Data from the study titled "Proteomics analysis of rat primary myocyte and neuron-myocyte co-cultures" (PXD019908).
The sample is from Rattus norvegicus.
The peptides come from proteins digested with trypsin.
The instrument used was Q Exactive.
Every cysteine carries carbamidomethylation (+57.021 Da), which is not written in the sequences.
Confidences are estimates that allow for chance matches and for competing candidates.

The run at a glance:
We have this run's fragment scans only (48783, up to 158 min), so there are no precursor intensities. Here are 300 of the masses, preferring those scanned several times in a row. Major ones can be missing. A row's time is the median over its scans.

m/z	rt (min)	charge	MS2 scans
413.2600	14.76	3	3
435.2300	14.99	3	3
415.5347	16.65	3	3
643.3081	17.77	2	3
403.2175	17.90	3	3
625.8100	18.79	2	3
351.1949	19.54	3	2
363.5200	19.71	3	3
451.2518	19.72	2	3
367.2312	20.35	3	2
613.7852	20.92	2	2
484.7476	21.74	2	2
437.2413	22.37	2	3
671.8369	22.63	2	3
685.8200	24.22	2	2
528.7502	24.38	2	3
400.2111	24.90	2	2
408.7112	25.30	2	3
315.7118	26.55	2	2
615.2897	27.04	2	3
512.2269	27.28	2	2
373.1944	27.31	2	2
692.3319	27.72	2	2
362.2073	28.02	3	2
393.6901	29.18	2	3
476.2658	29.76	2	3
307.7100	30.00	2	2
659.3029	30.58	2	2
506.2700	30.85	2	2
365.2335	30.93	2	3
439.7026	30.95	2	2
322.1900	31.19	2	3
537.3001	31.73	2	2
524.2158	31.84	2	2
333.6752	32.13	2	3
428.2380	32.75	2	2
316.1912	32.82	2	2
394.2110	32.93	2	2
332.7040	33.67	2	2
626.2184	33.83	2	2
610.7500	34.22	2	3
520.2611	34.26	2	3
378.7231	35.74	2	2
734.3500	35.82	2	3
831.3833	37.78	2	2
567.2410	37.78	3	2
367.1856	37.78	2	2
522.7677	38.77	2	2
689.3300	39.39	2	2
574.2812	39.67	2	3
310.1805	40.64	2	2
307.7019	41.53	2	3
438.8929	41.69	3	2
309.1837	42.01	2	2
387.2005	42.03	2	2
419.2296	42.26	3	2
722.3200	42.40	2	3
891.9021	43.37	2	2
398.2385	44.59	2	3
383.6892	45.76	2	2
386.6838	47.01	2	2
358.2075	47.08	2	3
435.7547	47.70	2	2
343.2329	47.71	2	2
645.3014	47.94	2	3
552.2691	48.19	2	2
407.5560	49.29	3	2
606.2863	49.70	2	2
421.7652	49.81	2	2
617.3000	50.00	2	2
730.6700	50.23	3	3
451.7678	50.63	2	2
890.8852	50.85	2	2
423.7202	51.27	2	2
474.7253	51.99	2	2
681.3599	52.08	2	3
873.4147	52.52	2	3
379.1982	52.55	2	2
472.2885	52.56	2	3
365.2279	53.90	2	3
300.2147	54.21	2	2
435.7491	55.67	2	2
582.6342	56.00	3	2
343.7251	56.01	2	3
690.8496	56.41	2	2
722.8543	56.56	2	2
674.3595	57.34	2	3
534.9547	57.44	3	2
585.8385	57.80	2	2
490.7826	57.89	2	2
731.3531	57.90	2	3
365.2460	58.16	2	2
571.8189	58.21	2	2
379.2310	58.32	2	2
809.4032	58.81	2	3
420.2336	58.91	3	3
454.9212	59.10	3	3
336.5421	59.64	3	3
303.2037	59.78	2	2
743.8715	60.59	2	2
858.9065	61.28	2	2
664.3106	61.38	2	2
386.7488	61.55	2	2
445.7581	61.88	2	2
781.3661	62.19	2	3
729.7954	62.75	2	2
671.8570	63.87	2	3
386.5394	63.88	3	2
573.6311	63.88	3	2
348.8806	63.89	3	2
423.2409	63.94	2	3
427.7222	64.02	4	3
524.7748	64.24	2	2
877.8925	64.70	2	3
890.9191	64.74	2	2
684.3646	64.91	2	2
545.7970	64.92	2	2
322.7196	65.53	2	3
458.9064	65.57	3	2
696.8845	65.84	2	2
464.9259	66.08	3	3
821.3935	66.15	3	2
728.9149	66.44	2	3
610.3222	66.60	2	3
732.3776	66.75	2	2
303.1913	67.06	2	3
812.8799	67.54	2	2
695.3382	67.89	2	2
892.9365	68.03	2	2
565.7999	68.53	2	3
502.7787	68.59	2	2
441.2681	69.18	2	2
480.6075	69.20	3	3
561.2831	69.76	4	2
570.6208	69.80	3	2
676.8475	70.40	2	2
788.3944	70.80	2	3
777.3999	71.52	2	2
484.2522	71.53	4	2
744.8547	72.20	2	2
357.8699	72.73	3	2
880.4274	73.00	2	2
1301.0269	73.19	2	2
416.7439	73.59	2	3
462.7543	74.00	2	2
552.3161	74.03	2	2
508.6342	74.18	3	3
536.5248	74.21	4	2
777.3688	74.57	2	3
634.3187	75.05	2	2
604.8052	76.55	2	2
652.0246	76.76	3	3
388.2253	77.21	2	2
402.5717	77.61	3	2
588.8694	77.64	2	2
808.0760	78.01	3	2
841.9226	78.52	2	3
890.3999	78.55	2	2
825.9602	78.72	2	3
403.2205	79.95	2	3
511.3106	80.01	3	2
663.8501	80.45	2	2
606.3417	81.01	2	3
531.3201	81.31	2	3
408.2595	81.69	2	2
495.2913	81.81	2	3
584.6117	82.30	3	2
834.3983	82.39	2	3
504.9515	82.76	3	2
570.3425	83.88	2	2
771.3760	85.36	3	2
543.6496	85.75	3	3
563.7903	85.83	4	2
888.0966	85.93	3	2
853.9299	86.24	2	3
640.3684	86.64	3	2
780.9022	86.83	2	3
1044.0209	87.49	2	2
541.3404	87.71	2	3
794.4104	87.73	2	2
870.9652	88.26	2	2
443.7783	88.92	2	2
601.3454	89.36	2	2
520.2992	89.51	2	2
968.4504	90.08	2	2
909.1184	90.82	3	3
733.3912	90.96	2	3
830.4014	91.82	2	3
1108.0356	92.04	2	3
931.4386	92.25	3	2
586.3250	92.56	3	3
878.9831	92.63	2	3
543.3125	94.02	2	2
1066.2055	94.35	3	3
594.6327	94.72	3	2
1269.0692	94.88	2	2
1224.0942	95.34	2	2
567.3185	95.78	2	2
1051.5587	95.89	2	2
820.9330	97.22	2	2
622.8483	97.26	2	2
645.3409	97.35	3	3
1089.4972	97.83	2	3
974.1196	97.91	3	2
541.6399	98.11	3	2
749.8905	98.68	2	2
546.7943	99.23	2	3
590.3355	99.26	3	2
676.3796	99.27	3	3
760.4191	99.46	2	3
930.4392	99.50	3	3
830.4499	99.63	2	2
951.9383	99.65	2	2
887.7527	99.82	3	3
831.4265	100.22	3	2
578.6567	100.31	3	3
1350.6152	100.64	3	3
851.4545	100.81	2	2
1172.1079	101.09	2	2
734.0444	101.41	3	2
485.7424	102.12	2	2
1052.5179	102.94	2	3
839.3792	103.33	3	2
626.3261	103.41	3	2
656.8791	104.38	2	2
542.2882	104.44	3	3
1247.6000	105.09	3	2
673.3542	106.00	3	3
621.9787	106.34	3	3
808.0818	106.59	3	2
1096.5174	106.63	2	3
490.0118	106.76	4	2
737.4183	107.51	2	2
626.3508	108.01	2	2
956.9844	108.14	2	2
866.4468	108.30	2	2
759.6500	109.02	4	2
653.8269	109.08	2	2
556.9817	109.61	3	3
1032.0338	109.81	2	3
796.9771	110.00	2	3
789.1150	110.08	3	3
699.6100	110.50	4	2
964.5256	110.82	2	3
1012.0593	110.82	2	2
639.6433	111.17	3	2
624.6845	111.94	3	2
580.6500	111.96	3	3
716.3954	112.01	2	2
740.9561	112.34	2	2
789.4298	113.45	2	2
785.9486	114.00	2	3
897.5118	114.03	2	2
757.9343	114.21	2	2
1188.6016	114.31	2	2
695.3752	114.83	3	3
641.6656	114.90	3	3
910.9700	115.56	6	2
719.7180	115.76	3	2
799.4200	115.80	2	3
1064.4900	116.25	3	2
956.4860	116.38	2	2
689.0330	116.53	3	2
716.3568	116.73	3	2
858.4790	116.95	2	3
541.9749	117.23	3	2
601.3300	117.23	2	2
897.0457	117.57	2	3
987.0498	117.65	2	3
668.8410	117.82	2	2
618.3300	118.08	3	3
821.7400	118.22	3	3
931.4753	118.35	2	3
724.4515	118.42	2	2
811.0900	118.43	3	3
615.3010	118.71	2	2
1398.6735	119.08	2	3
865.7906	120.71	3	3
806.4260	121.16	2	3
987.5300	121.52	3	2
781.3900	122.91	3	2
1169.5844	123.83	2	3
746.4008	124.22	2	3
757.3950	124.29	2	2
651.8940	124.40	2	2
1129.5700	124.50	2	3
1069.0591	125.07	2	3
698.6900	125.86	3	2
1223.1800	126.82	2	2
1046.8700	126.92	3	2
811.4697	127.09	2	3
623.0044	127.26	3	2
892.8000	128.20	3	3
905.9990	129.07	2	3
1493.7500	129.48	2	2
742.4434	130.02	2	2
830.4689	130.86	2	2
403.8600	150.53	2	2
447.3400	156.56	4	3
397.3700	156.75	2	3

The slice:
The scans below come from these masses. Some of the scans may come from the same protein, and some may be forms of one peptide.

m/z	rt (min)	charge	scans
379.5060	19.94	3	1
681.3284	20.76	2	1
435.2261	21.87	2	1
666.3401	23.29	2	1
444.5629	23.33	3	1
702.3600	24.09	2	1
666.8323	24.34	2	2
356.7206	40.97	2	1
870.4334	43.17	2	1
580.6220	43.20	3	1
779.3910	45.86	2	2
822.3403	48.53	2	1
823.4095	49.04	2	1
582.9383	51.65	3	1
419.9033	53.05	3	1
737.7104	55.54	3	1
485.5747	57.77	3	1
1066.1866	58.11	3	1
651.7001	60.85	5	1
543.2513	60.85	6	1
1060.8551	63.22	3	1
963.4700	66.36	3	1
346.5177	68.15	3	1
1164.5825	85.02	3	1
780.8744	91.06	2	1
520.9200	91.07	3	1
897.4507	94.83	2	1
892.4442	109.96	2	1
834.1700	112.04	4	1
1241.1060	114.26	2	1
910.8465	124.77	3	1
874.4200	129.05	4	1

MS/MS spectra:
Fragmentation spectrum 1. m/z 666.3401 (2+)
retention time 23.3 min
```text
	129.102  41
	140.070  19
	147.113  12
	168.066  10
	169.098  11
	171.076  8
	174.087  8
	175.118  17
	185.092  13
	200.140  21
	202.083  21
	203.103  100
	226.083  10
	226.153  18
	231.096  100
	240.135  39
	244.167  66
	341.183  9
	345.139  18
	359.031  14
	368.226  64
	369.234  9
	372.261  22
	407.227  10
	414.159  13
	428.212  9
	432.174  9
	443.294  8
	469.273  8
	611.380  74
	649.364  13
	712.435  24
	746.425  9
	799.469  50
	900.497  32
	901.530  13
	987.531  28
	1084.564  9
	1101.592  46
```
Candidates:
1. TENSTSTPAAKPK - 99%
Fragment matches: 147.113 y1+ | 244.167 y2+ | 372.261 y3+ | 443.294 y4+ | 611.380 y6+ | 712.435 y7+ | 799.469 y8+ | 900.497 y9+ | 987.531 y10+ | 1101.592 y11+ | 231.096 b2+ | 345.139 b3+ | 432.174 b4+ | 129.102 y1-H2O+ | 226.153 y2-H2O+ | 1084.564 y11-NH3+ | 414.159 b4-H2O+ | 203.103 a2+ | 169.098 PA internal | 174.087 NS-CO internal | 200.140 AK internal | 202.083 NS internal | 240.135 PAA internal | 341.183 TPAA internal

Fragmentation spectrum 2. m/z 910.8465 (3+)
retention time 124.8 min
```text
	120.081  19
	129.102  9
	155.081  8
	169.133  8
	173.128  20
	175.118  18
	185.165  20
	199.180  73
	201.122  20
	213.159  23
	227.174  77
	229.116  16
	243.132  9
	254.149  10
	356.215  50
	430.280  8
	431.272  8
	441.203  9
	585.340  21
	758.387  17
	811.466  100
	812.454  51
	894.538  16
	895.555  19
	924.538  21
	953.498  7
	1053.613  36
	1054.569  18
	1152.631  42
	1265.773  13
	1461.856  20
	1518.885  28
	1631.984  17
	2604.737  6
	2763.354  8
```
Candidates:
1. LIEVGPSGAQFLGPVIVEIPHFAALR - 90%
Fragment matches: 175.118 y1+ | 430.280 y4+ | 811.466 y7+ | 924.538 y8+ | 1152.631 y10+ | 1461.856 y13+ | 1518.885 y14+ | 1631.984 y15+ | 227.174 b2+ | 356.215 b3+ | 199.180 a2+ | 155.081 GP internal | 185.165 VI-CO internal | 201.122 EV-CO internal | 213.159 VI internal | 229.116 EV internal | 243.132 IE internal | 254.149 VGP internal | 120.081 imm F

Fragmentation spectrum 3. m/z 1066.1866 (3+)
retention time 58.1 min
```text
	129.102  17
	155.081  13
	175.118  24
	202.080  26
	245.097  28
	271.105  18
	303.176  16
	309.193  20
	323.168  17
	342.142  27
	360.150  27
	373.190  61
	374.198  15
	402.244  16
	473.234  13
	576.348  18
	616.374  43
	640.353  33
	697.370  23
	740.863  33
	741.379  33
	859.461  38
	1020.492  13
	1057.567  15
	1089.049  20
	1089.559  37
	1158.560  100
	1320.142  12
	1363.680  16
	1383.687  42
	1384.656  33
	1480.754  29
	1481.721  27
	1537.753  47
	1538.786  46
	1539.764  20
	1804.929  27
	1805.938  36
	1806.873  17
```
Candidates:
1. ISNSASSSGTGAPM[+15.9949]KPAVGPPQPSDQDTLVQR - 90%
Fragment matches: 175.118 y1+ | 303.176 y2+ | 402.244 y3+ | 616.374 y5+ | 859.461 y7+ | 1158.560 y10+ | 1383.687 y12+ | 740.863 y13++ | 1537.753 y14+ | 1804.929 y17+ | 1089.049 y20++ | 473.234 b5+ | 155.081 GP internal | 202.080 SN internal | 323.168 PPQ internal | 360.150 SNSA internal | 373.190 PM[+15.9949]K internal | 1089.559 y20++ isotope | 1805.938 y17+ isotope

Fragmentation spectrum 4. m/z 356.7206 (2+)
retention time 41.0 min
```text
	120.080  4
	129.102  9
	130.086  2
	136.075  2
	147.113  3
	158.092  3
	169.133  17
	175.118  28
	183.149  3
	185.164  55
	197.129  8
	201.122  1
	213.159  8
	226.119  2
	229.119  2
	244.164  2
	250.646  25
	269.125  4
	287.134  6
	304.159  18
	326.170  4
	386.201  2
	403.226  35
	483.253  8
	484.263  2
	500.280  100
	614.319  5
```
Candidates:
1. KPAATPK - 25%
Fragment matches: 147.113 y1+ | 244.164 y2+ | 129.102 y1-H2O+ | 130.086 y1-NH3+

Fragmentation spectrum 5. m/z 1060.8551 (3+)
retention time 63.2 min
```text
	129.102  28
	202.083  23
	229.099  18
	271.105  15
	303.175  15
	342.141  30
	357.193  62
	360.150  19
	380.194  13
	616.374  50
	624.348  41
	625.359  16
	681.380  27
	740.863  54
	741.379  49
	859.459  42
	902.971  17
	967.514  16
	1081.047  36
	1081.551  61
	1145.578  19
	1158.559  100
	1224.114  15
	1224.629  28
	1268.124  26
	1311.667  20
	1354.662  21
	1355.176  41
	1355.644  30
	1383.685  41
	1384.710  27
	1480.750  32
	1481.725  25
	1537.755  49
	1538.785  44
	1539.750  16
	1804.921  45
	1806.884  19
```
Against scan 3, this peptide measures about 15.99 Da lighter. Recurring here: scan 3's y2+, y5+, y7+, y10+, y12+, y13++, y14+ and y17+. Shifted by that mass, divided by the ion's charge: scan 3's y20++ to 1081.047.
Candidates:
1. ISNSASSSGTGAPMKPAVGPPQPSDQDTLVQR - 90%
Fragment matches: 303.175 y2+ | 616.374 y5+ | 859.459 y7+ | 1158.559 y10+ | 1383.685 y12+ | 1480.750 y13+ | 740.863 y13++ | 1537.755 y14+ | 1804.921 y17+ | 902.971 y17++ | 1081.047 y20++ | 1224.114 y24++ | 1354.662 y27++ | 357.193 y6-H2O++ | 1481.725 y30-H2O++ | 202.083 SN internal | 229.099 PM internal | 360.150 SNSA internal | 624.348 PMKPAV internal | 1081.551 y20++ isotope

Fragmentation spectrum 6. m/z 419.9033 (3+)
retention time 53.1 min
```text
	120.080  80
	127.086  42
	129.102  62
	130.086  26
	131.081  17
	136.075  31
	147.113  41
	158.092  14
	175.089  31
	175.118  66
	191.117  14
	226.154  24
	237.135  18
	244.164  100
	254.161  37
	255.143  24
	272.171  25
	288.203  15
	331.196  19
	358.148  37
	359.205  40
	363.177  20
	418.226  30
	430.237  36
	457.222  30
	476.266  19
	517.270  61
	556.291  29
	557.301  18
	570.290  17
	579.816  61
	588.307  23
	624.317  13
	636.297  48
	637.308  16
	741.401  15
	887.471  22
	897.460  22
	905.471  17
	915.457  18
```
Candidates:
1. VPRPFGSVSSPK - 99%
Fragment matches: 147.113 y1+ | 244.164 y2+ | 331.196 y3+ | 418.226 y4+ | 905.471 y9+ | 579.816 y11++ | 741.401 b7+ | 556.291 b11++ | 129.102 y1-H2O+ | 130.086 y1-NH3+ | 226.154 y2-H2O+ | 887.471 y9-H2O+ | 120.080 imm F

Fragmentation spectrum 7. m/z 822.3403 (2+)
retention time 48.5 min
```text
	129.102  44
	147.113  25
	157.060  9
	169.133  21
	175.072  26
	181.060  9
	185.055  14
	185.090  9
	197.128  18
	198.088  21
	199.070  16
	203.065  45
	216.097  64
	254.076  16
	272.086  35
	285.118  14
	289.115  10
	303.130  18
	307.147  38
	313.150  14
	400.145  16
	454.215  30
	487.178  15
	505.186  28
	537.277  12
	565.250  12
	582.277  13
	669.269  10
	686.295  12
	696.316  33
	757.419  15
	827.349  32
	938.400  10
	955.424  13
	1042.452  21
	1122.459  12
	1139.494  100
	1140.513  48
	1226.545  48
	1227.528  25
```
Candidates:
1. DSSQSPSQMNQFCK - 99%
Fragment matches: 147.113 y1+ | 307.147 y2+ | 454.215 y3+ | 582.277 y4+ | 696.316 y5+ | 827.349 y6+ | 955.424 y7+ | 1042.452 y8+ | 1139.494 y9+ | 1226.545 y10+ | 203.065 b2+ | 505.186 b5+ | 129.102 y1-H2O+ | 565.250 y4-NH3+ | 938.400 y7-NH3+ | 1122.459 y9-NH3+ | 185.055 b2-H2O+ | 272.086 b3-H2O+ | 400.145 b4-H2O+ | 487.178 b5-H2O+ | 175.072 a2+ | 198.088 SQ-H2O internal | 216.097 SQ internal | 303.130 SSQ internal | 313.150 QSP internal | 686.295 PSQMNQ internal

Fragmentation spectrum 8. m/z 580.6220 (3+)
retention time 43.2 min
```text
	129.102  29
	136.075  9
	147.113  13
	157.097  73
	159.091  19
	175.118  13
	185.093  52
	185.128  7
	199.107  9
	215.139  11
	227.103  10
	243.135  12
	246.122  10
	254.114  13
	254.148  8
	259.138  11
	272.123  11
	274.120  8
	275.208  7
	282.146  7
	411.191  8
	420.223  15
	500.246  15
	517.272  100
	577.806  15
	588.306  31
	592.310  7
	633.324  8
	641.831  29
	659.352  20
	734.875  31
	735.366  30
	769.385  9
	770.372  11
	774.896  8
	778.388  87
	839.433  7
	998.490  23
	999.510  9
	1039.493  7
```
Candidates:
1. SPSWQRPNQAAPSTGR - 99%
Fragment matches: 175.118 y1+ | 420.223 y4+ | 517.272 y5+ | 259.138 y5++ | 588.306 y6+ | 659.352 y7+ | 998.490 y10+ | 577.806 y11++ | 641.831 y12++ | 734.875 y13++ | 778.388 y14++ | 185.093 b2+ | 272.123 b3+ | 500.246 y5-NH3+ | 769.385 y8-H2O+ | 770.372 y8-NH3+ | 633.324 y12-NH3++ | 254.114 b3-H2O+ | 157.097 a2+ | 246.122 SW-CO internal | 274.120 SW internal | 159.091 imm W

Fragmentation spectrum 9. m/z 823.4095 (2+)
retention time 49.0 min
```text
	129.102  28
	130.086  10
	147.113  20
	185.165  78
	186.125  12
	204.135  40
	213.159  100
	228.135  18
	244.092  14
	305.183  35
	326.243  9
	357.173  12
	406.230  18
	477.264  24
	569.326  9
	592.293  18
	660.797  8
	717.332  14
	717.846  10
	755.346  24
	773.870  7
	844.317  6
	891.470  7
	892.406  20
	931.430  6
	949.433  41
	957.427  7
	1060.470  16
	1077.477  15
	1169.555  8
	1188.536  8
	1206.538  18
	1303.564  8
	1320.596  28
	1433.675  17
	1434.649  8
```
Candidates:
1. VLLNEQGHYDATTGK - 99%
Fragment matches: 147.113 y1+ | 204.135 y2+ | 305.183 y3+ | 406.230 y4+ | 477.264 y5+ | 592.293 y6+ | 755.346 y7+ | 892.406 y8+ | 949.433 y9+ | 1077.477 y10+ | 1206.538 y11+ | 1320.596 y12+ | 660.797 y12++ | 1433.675 y13+ | 717.332 y13++ | 773.870 y14++ | 213.159 b2+ | 326.243 b3+ | 569.326 b5+ | 891.470 b8+ | 1169.555 b10+ | 129.102 y1-H2O+ | 130.086 y1-NH3+ | 186.125 y2-H2O+ | 931.430 y9-H2O+ | 1060.470 y10-NH3+ | 1188.536 y11-H2O+ | 1303.564 y12-NH3+ | 185.165 a2+ | 228.135 LN internal | 244.092 NE internal | 357.173 LNE internal

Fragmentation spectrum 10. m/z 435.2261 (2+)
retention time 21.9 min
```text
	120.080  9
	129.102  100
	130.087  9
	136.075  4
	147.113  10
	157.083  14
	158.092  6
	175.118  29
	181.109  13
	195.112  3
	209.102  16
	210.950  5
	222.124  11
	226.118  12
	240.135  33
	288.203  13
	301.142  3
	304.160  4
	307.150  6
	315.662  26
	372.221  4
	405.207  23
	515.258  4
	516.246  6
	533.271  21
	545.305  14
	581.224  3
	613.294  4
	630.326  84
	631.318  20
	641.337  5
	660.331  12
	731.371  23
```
Candidates:
1. [-17.0265]-QKPQTER - 99%
Fragment matches: 175.118 y1+ | 304.160 y2+ | 405.207 y3+ | 533.271 y4+ | 315.662 y5++ | 240.135 b2+ | 158.092 y1-NH3+ | 515.258 y4-H2O+ | 613.294 y5-NH3+ | 307.150 y5-NH3++ | 222.124 b2-H2O+ | 226.118 PQ internal

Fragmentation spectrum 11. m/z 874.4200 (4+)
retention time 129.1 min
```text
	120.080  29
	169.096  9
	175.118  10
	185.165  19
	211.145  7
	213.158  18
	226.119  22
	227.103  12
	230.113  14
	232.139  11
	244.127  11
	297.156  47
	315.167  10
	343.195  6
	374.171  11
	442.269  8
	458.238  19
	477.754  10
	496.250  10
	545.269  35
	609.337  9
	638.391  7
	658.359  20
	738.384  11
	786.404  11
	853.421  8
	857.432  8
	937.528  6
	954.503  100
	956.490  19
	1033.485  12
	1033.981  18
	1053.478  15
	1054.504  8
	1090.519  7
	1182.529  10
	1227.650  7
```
Candidates: unidentified

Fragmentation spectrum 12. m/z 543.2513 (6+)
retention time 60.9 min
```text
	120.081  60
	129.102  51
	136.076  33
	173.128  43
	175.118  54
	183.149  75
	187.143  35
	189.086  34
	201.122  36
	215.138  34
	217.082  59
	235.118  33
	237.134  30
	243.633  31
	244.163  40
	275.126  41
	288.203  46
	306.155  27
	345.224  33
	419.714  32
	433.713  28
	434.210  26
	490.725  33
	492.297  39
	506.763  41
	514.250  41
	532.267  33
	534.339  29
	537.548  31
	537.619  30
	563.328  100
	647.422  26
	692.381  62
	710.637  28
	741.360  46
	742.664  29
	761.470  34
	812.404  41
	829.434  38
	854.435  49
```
Candidates:
1. VHHGTPLSEAPHDDAHGNFQYDHEAFLGR - 90%
Fragment matches: 175.118 y1+ | 345.224 y3+ | 492.297 y4+ | 563.328 y5+ | 692.381 y6+ | 742.664 y19+++ | 237.134 b2+ | 532.267 b5+ | 829.434 b8+ | 812.404 y7-NH3+ | 514.250 b5-H2O+ | 306.155 b6-H2O++ | 120.081 imm F | 136.076 imm Y

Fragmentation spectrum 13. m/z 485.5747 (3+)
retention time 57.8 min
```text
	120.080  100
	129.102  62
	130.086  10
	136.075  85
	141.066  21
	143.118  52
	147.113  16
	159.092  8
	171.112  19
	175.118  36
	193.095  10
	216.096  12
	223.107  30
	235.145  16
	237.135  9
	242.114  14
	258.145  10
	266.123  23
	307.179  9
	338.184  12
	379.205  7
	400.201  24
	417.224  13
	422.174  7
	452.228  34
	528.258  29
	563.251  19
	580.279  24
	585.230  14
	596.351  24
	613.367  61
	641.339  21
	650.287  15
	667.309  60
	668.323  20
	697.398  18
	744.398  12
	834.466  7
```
Candidates:
1. YVHQLFSQNYR - 99%
Fragment matches: 175.118 y1+ | 338.184 y2+ | 452.228 y3+ | 580.279 y4+ | 667.309 y5+ | 400.201 b3+ | 528.258 b4+ | 641.339 b5+ | 563.251 y4-NH3+ | 650.287 y5-NH3+ | 235.145 a2+ | 216.096 SQ internal | 237.135 VH internal | 266.123 HQ internal | 120.080 imm F | 136.075 imm Y

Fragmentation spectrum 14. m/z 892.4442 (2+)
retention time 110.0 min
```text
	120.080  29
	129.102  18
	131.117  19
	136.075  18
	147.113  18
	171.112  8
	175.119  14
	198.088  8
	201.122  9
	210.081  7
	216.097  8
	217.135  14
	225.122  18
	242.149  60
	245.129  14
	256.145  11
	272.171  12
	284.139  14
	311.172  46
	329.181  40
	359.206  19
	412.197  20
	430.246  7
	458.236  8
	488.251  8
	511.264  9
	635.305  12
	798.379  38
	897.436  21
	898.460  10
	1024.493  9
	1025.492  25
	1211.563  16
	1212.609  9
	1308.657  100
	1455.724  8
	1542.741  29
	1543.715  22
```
Candidates:
1. IQSFPWQVYFESPR - 99%
Fragment matches: 175.119 y1+ | 272.171 y2+ | 359.206 y3+ | 488.251 y4+ | 635.305 y5+ | 798.379 y6+ | 897.436 y7+ | 1025.492 y8+ | 1211.563 y9+ | 1308.657 y10+ | 1455.724 y11+ | 1542.741 y12+ | 242.149 b2+ | 329.181 b3+ | 225.122 b2-NH3+ | 311.172 b3-H2O+ | 458.236 b4-H2O+ | 198.088 QS-H2O internal | 216.097 QS internal | 217.135 FP-CO internal | 245.129 FP internal | 256.145 PW-CO internal | 284.139 PW internal | 412.197 PWQ internal | 511.264 PWQV internal | 120.080 imm F | 136.075 imm Y

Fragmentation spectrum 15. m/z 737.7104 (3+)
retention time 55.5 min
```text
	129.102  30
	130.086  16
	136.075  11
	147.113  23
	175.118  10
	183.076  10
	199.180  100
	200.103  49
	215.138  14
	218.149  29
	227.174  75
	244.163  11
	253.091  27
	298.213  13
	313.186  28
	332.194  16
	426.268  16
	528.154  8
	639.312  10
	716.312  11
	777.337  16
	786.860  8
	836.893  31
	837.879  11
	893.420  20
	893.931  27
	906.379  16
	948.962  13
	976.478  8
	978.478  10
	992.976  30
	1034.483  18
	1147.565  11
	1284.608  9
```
Candidates:
1. ILAQITGTEHLKESENDNAK - 99%
Fragment matches: 147.113 y1+ | 218.149 y2+ | 332.194 y3+ | 777.337 y7+ | 906.379 y8+ | 1034.483 y9+ | 1147.565 y10+ | 1284.608 y11+ | 836.893 y15++ | 893.420 y16++ | 992.976 y18++ | 227.174 b2+ | 298.213 b3+ | 426.268 b4+ | 129.102 y1-H2O+ | 130.086 y1-NH3+ | 948.962 y17-NH3++ | 199.180 a2+ | 200.103 AQ internal | 215.138 IT internal | 313.186 LAQ internal

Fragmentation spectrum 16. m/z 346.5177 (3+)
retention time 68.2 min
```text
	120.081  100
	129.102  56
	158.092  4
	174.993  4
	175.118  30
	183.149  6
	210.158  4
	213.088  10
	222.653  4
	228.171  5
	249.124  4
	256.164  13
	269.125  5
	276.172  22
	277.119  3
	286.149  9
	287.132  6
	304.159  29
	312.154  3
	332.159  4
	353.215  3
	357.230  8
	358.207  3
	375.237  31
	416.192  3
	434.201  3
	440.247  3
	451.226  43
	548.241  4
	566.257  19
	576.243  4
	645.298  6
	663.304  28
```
Candidates:
1. FKVPDFER - 98%
Fragment matches: 175.118 y1+ | 304.159 y2+ | 451.226 y3+ | 566.257 y4+ | 663.304 y5+ | 332.159 y5++ | 276.172 b2+ | 375.237 b3+ | 158.092 y1-NH3+ | 286.149 y2-H2O+ | 287.132 y2-NH3+ | 434.201 y3-NH3+ | 548.241 y4-H2O+ | 645.298 y5-H2O+ | 357.230 b3-H2O+ | 358.207 b3-NH3+ | 213.088 PD internal | 228.171 KV internal | 312.154 VPD internal | 440.247 KVPD internal | 120.081 imm F

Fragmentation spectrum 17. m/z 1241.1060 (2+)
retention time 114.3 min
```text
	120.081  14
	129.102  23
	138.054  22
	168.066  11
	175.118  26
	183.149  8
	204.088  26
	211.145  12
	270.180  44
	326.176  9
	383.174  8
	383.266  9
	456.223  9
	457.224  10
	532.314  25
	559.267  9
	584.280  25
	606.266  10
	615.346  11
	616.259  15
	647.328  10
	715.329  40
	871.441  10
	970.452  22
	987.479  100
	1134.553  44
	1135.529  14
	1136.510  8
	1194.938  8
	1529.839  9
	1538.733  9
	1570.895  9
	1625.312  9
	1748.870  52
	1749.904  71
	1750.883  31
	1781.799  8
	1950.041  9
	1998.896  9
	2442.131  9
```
Candidates:
1. GVGMGMTVPISFAVFPNEDGSLQK - 90%
Fragment matches: 532.314 y5+ | 647.328 y6+ | 987.479 y9+ | 1134.553 y10+ | 1538.733 y14+ | 1748.870 y16+ | 970.452 y9-NH3+ | 616.259 b7-H2O+ | 715.329 b8-H2O+ | 129.102 a2+ | 183.149 PI-CO internal | 211.145 PI internal | 615.346 PISFAV internal | 120.081 imm F

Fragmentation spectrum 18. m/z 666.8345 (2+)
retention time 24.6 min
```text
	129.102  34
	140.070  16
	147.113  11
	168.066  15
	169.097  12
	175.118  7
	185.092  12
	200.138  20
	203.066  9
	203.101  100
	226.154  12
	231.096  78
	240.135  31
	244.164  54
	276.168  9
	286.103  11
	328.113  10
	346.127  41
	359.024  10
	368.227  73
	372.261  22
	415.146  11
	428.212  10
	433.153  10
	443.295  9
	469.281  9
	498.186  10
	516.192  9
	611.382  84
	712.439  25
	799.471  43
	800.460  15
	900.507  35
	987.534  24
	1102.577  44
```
Compared with scan 1, this peptide measures about 0.99 Da heavier. Shared peaks include scan 1's y2+, y3+, y4+, y6+, y7+, y8+, y9+ and y10+. Shifted by that mass: that scan's b3+ to 346.127, b4+ to 433.153, y11+ to 1102.577.
Candidates:
1. TEN[+0.9840]STSTPAAKPK - 99%
Fragment matches: 147.113 y1+ | 244.164 y2+ | 372.261 y3+ | 443.295 y4+ | 611.382 y6+ | 712.439 y7+ | 799.471 y8+ | 900.507 y9+ | 987.534 y10+ | 1102.577 y11+ | 231.096 b2+ | 346.127 b3+ | 433.153 b4+ | 129.102 y1-H2O+ | 226.154 y2-H2O+ | 328.113 b3-H2O+ | 415.146 b4-H2O+ | 516.192 b5-H2O+ | 203.101 a2+ | 169.097 PA internal | 200.138 AK internal | 203.066 N[+0.9840]S internal | 240.135 PAA internal | 368.227 PAAK internal

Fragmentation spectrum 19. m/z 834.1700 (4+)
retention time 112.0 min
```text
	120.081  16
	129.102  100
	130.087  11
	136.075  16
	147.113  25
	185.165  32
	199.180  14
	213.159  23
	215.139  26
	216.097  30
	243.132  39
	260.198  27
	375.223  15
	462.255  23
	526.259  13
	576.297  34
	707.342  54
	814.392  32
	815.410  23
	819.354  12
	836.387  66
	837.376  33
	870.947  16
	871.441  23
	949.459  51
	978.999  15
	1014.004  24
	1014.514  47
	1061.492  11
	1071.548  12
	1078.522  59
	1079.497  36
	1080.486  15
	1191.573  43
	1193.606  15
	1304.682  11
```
Candidates: no reliable match

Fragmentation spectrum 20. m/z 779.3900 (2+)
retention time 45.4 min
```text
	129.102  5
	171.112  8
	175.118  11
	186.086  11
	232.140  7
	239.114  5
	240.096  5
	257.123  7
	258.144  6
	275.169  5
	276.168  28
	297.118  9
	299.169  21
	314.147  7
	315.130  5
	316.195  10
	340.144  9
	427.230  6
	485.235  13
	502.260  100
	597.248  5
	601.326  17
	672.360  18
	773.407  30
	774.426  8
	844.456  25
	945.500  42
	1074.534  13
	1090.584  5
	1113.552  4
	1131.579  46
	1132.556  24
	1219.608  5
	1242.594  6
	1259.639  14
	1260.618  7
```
Candidates:
1. LGQQGETATAVPETR - 90%
Fragment matches: 175.118 y1+ | 276.168 y2+ | 502.260 y4+ | 601.326 y5+ | 672.360 y6+ | 773.407 y7+ | 844.456 y8+ | 945.500 y9+ | 1074.534 y10+ | 1131.579 y11+ | 1259.639 y12+ | 171.112 b2+ | 299.169 b3+ | 427.230 b4+ | 485.235 y4-NH3+ | 1113.552 y11-H2O+ | 1242.594 y12-NH3+ | 186.086 GQ internal | 257.123 QQ internal | 297.118 QGE-H2O internal | 314.147 GQQ internal | 315.130 QGE internal

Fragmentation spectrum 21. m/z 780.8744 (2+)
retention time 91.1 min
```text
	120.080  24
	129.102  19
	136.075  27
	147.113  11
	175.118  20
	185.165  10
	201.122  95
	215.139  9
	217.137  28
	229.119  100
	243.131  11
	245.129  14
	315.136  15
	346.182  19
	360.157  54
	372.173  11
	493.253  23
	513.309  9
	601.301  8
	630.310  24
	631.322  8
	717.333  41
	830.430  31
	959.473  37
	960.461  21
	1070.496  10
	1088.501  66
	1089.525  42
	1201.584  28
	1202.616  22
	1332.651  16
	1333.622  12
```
Candidates:
1. DIMIEELSHFGNR - 99%
Fragment matches: 175.118 y1+ | 346.182 y3+ | 493.253 y4+ | 630.310 y5+ | 717.333 y6+ | 830.430 y7+ | 959.473 y8+ | 1088.501 y9+ | 1201.584 y10+ | 601.301 y10++ | 1332.651 y11+ | 229.119 b2+ | 360.157 b3+ | 1070.496 y9-H2O+ | 201.122 a2+ | 215.139 IE-CO internal | 217.137 IM-CO internal | 243.131 IE internal | 245.129 IM internal | 372.173 IEE internal | 120.080 imm F

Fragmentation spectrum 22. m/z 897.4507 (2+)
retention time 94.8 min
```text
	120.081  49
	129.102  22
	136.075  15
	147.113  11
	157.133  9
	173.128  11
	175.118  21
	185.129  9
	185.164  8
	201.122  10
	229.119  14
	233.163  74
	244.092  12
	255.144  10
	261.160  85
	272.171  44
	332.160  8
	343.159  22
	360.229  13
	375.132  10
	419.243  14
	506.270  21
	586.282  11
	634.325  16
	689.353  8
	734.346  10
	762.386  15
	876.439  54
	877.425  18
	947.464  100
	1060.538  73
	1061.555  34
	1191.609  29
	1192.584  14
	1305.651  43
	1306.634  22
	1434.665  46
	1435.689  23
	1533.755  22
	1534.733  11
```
Candidates:
1. FLVENMLANQQSFPR - 99%
Fragment matches: 175.118 y1+ | 272.171 y2+ | 419.243 y3+ | 506.270 y4+ | 634.325 y5+ | 762.386 y6+ | 876.439 y7+ | 947.464 y8+ | 1060.538 y9+ | 1191.609 y10+ | 1305.651 y11+ | 1434.665 y12+ | 1533.755 y13+ | 261.160 b2+ | 360.229 b3+ | 734.346 b6+ | 255.144 y2-NH3+ | 586.282 b5-NH3+ | 233.163 a2+ | 157.133 LA-CO internal | 185.129 LA internal | 201.122 VE-CO internal | 229.119 VE internal | 244.092 EN internal | 332.160 SFP internal | 343.159 VEN internal | 375.132 ENM internal | 120.081 imm F

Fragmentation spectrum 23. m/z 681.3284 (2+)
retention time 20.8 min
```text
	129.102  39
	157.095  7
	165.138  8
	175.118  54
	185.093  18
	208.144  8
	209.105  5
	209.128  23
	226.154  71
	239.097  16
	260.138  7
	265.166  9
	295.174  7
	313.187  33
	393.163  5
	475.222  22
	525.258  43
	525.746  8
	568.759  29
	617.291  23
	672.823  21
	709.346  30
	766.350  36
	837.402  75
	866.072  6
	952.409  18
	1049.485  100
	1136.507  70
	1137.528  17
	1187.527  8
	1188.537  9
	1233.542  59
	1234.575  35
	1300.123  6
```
Candidates:
1. KPSPDAGPHGQDR - 99%
Fragment matches: 175.118 y1+ | 475.222 y4+ | 709.346 y6+ | 766.350 y7+ | 837.402 y8+ | 952.409 y9+ | 1049.485 y10+ | 1136.507 y11+ | 568.759 y11++ | 1233.542 y12+ | 617.291 y12++ | 226.154 b2+ | 313.187 b3+ | 525.258 b5+ | 1187.527 b12+ | 208.144 b2-H2O+ | 209.128 b2-NH3+ | 295.174 b3-H2O+ | 672.823 precursor-NH3++ | 157.095 PS-CO internal | 185.093 PS internal | 1188.537 b12+ isotope

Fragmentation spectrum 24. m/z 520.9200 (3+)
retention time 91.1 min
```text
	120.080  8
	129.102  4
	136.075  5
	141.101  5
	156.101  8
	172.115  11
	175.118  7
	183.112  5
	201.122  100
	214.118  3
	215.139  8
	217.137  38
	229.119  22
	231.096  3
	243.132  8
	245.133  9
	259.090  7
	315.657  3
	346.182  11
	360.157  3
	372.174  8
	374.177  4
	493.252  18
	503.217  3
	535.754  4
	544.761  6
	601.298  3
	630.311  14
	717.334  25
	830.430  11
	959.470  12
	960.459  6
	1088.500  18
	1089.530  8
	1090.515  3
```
The same neutral mass as scan 21, at another charge and at about the same time. Shared peaks include that scan's y3+, y4+, y5+, y6+, y7+, y8+, y9+ and y10++.
Candidates:
1. DIMIEELSHFGNR - 99%
Fragment matches: 175.118 y1+ | 346.182 y3+ | 493.252 y4+ | 630.311 y5+ | 315.657 y5++ | 717.334 y6+ | 830.430 y7+ | 959.470 y8+ | 1088.500 y9+ | 544.761 y9++ | 601.298 y10++ | 229.119 b2+ | 360.157 b3+ | 535.754 y9-H2O++ | 201.122 a2+ | 215.139 IE-CO internal | 217.137 IM-CO internal | 231.096 EE-CO internal | 243.132 IE internal | 245.133 IM internal | 259.090 EE internal | 372.174 IEE internal | 503.217 MIEE internal | 120.080 imm F

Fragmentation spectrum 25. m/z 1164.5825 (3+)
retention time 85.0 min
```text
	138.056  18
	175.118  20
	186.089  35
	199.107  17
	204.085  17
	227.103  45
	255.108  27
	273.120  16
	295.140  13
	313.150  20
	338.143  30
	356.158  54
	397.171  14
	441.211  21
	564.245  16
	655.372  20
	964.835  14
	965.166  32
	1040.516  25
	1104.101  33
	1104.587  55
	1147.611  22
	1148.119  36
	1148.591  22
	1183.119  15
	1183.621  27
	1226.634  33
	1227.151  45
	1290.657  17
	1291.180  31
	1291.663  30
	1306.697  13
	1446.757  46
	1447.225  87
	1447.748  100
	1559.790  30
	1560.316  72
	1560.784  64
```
Candidates:
1. ANSTPEPSQQSASPLSAAESLESPGSNRPVVAGLR - 90%
Fragment matches: 175.118 y1+ | 655.372 y13++ | 1104.101 y22++ | 1147.611 y23++ | 1183.119 y24++ | 1226.634 y25++ | 1290.657 y26++ | 1446.757 y29++ | 1559.790 y31++ | 186.089 b2+ | 273.120 b3+ | 255.108 b3-H2O+ | 356.158 b4-H2O+ | 295.140 PSQ-H2O internal | 313.150 PSQ internal | 441.211 PSQQ internal | 1148.119 y23++ isotope | 1183.621 y24++ isotope

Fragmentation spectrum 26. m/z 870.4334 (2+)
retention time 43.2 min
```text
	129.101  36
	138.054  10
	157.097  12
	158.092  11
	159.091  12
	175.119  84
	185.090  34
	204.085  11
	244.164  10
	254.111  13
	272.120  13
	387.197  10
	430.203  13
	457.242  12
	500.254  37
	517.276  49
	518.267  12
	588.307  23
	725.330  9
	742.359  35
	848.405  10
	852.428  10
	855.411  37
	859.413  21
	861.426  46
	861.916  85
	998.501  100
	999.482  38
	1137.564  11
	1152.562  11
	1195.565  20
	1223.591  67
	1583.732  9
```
Same neutral mass as scan 8, in a different charge state and at about the same time. Recurring here: that scan's b2+, b3+, y1+, y5+, y6+ and y10+.
Candidates:
1. SPSWQRPNQAAPSTGR - 90%
Fragment matches: 175.119 y1+ | 517.276 y5+ | 588.307 y6+ | 998.501 y10+ | 185.090 b2+ | 272.120 b3+ | 742.359 b6+ | 1152.562 b10+ | 1223.591 b11+ | 158.092 y1-NH3+ | 500.254 y5-NH3+ | 1137.564 y11-NH3+ | 254.111 b3-H2O+ | 725.330 b6-NH3+ | 157.097 a2+ | 861.426 precursor-H2O++ | 861.916 precursor-NH3++ | 159.091 imm W

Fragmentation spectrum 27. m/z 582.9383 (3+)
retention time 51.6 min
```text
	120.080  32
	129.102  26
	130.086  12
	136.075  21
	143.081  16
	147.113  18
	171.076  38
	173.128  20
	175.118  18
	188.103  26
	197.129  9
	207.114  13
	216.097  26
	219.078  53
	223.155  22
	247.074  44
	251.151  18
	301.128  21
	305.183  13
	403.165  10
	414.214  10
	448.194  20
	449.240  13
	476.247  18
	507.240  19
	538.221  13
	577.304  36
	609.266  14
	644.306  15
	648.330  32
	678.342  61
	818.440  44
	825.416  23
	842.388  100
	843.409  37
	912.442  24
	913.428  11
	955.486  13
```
Candidates:
1. NTEFYHIPTHSDASK - 99%
Fragment matches: 147.113 y1+ | 305.183 y3+ | 507.240 y5+ | 644.306 y6+ | 842.388 y8+ | 955.486 y9+ | 216.097 b2+ | 129.102 y1-H2O+ | 130.086 y1-NH3+ | 188.103 a2+ | 414.214 YHI internal | 609.266 PTHSDA internal | 120.080 imm F | 136.075 imm Y

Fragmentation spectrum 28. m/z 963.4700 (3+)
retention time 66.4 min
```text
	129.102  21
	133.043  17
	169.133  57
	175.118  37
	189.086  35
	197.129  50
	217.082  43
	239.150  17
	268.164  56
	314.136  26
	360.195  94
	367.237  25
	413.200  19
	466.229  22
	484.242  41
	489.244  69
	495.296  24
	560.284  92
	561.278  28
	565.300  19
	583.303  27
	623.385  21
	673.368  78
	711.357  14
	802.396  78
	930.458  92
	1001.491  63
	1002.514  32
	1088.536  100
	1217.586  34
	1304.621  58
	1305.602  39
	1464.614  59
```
Candidates:
1. SEPVAVQKPTVTSVCSESAQELAEGQR at M+1 - 95%
Fragment matches: 175.118 y1+ | 360.195 y3+ | 489.244 y4+ | 560.284 y5+ | 673.368 y6+ | 802.396 y7+ | 930.458 y8+ | 1001.491 y9+ | 1088.536 y10+ | 1217.586 y11+ | 1304.621 y12+ | 1464.614 y13+ | 217.082 b2+ | 314.136 b3+ | 413.200 b4+ | 484.242 b5+ | 583.303 b6+ | 711.357 b7+ | 466.229 b5-H2O+ | 565.300 b6-H2O+ | 189.086 a2+ | 169.133 PV-CO internal | 197.129 PV internal | 268.164 PVA internal | 623.385 PVAVQK internal | 133.043 imm C(cam)

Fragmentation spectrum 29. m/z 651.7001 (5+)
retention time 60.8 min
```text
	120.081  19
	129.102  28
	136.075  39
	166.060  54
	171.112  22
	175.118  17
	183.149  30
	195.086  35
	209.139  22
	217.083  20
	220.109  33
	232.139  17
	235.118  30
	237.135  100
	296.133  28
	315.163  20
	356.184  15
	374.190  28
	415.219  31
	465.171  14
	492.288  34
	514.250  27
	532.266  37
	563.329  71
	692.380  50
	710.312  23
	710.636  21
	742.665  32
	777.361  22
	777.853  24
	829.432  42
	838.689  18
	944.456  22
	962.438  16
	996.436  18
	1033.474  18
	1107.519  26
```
Same neutral mass as scan 12, at another charge and at about the same time. Shared peaks include that scan's b2+, b5+, b8+, y1+, y4+, y5+, y6+ and y19+++.
Candidates:
1. VHHGTPLSEAPHDDAHGNFQYDHEAFLGR - 99%
Fragment matches: 175.118 y1+ | 232.139 y2+ | 492.288 y4+ | 563.329 y5+ | 692.380 y6+ | 944.456 y8+ | 1107.519 y9+ | 777.361 y13++ | 996.436 y17++ | 710.312 y18+++ | 742.665 y19+++ | 237.135 b2+ | 374.190 b3+ | 532.266 b5+ | 315.163 b6++ | 829.432 b8+ | 415.219 b8++ | 356.184 b3-H2O+ | 514.250 b5-H2O+ | 209.139 a2+ | 171.112 LG internal | 195.086 HG internal | 217.083 SE internal | 235.118 PH internal | 296.133 HGT internal | 465.171 PHDD internal | 120.081 imm F | 136.075 imm Y

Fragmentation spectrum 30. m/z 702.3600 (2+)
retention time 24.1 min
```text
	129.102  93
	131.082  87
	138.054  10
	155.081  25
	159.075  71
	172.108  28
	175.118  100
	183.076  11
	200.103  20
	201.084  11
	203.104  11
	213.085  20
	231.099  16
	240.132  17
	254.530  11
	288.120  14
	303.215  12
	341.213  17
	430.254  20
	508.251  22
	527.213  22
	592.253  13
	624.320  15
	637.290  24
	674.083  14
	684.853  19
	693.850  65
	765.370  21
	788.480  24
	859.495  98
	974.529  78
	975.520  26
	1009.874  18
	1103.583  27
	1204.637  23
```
Candidates:
1. QATEN[+0.9840]AKEEVKR - 99%
Fragment matches: 175.118 y1+ | 303.215 y2+ | 859.495 y7+ | 430.254 y7++ | 974.529 y8+ | 1103.583 y9+ | 1204.637 y10+ | 200.103 b2+ | 183.076 b2-NH3+ | 527.213 b5-H2O+ | 172.108 a2+ | 693.850 precursor-NH3++ | 203.104 TE-CO internal | 231.099 TE internal

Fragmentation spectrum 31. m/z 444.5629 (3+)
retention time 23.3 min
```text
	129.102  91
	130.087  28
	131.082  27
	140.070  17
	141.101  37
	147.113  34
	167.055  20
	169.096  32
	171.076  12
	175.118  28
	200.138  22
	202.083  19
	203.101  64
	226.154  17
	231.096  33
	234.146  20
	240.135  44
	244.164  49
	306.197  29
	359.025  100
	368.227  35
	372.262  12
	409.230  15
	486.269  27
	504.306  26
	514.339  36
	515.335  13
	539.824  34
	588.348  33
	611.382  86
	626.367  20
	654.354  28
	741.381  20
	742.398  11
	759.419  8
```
Same neutral mass as scan 1, in a different charge state and at about the same time. The peaks in common include scan 1's b2+, y1+, y2+, y3+ and y6+.
Candidates:
1. TENSTSTPAAKPK - 99%
Fragment matches: 147.113 y1+ | 244.164 y2+ | 372.262 y3+ | 514.339 y5+ | 611.382 y6+ | 306.197 y6++ | 231.096 b2+ | 129.102 y1-H2O+ | 130.087 y1-NH3+ | 226.154 y2-H2O+ | 203.101 a2+ | 240.135 PAA internal | 368.227 PAAK internal

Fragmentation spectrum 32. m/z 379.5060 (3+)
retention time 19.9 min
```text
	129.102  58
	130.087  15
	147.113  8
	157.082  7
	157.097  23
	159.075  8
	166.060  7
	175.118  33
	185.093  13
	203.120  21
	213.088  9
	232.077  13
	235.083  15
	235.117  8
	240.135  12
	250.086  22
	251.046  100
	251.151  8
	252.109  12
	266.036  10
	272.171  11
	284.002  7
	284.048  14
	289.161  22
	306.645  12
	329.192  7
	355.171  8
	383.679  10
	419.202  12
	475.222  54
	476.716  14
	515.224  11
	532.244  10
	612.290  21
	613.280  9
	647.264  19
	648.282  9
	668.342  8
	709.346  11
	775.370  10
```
Compared with scan 23, the neutral mass is about 225.15 Da lighter. The peaks in common include scan 23's y1+, y4+ and y6+.
Candidates:
1. SPDAGPHGQDR - 99%
Fragment matches: 175.118 y1+ | 475.222 y4+ | 612.290 y5+ | 306.645 y5++ | 709.346 y6+ | 355.171 y6++ | 383.679 y7++ | 419.202 y8++ | 476.716 y9++ | 185.093 b2+ | 157.097 a2+

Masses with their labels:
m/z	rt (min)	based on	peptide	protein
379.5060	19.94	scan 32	SPDAGPHGQDR	Rcn3
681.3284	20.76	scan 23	KPSPDAGPHGQDR	Rcn3
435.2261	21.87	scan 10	[-17.0265]-QKPQTER	Eef1g
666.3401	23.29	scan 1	TENSTSTPAAKPK	H1-0
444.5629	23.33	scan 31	TENSTSTPAAKPK	H1-0
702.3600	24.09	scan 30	QATEN[+0.9840]AKEEVKR	Eef1g
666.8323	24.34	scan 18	TEN[+0.9840]STSTPAAKPK	H1-0
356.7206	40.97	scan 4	KPAATPK (only a guess)	H1-0, if the peptide is right
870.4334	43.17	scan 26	SPSWQRPNQAAPSTGR	Pdlim5
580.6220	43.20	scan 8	SPSWQRPNQAAPSTGR	Pdlim5
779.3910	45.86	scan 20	LGQQGETATAVPETR	Rab32
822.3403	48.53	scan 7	DSSQSPSQMNQFCK	Rab32
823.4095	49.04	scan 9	VLLNEQGHYDATTGK	C1qtnf5
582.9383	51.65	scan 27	NTEFYHIPTHSDASK	Pdlim5
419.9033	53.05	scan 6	VPRPFGSVSSPK	Pdlim5
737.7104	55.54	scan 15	ILAQITGTEHLKESENDNAK	Pdlim5
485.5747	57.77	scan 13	YVHQLFSQNYR	Rab32
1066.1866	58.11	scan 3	ISNSASSSGTGAPM[+15.9949]KPAVGPPQPSDQDTLVQR	Pdlim5
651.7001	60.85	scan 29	VHHGTPLSEAPHDDAHGNFQYDHEAFLGR	Rcn3
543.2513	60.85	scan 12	VHHGTPLSEAPHDDAHGNFQYDHEAFLGR	Rcn3
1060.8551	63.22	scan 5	ISNSASSSGTGAPMKPAVGPPQPSDQDTLVQR	Pdlim5
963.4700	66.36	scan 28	SEPVAVQKPTVTSVCSESAQELAEGQR at M+1	a variant or close relative of Pdlim5
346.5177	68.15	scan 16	FKVPDFER	Myoz2
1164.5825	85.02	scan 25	ANSTPEPSQQSASPLSAAESLESPGSNRPVVAGLR	Pdlim5
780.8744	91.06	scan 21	DIMIEELSHFGNR	Myoz2
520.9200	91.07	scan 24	DIMIEELSHFGNR	Myoz2
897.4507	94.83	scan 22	FLVENMLANQQSFPR	Rab32
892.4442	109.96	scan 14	IQSFPWQVYFESPR	C1s
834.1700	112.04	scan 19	no label	-
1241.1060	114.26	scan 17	GVGMGMTVPISFAVFPNEDGSLQK	Hebp1
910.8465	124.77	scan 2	LIEVGPSGAQFLGPVIVEIPHFAALR	Ank2
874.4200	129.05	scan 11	no label	-

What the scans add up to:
- Scans 3, 5, 6, 8, 15, 25, 26, 27 and 28: 7 peptides of PDZ and LIM domain protein 5 (Pdlim5, Q62920) or of its close relatives.
- Scans 7, 13, 20 and 22: 4 peptides of Ras-related protein Rab (Rab32, A0ABK0LDU5). These scans cover residues 6-20, 43-53, 148-161 and 185-199 of its 223 residues.
- Scans 10 and 30: 2 peptides of Elongation factor 1-gamma (Eef1g, Q68FR6). These scans cover residues 126-137 and 242-248 of its 437 residues.
- Scans 12, 23, 29 and 32: 3 peptides of Reticulocalbin-3 (Rcn3, I6L9G5). These scans cover residues 21-62 of its 328 residues.
- Scans 16, 21 and 24: 2 peptides of Myozenin 2 (Predicted), isoform CRA_a (Myoz2, A6HVI2). These scans cover residues 41-53 and 204-211 of its 264 residues.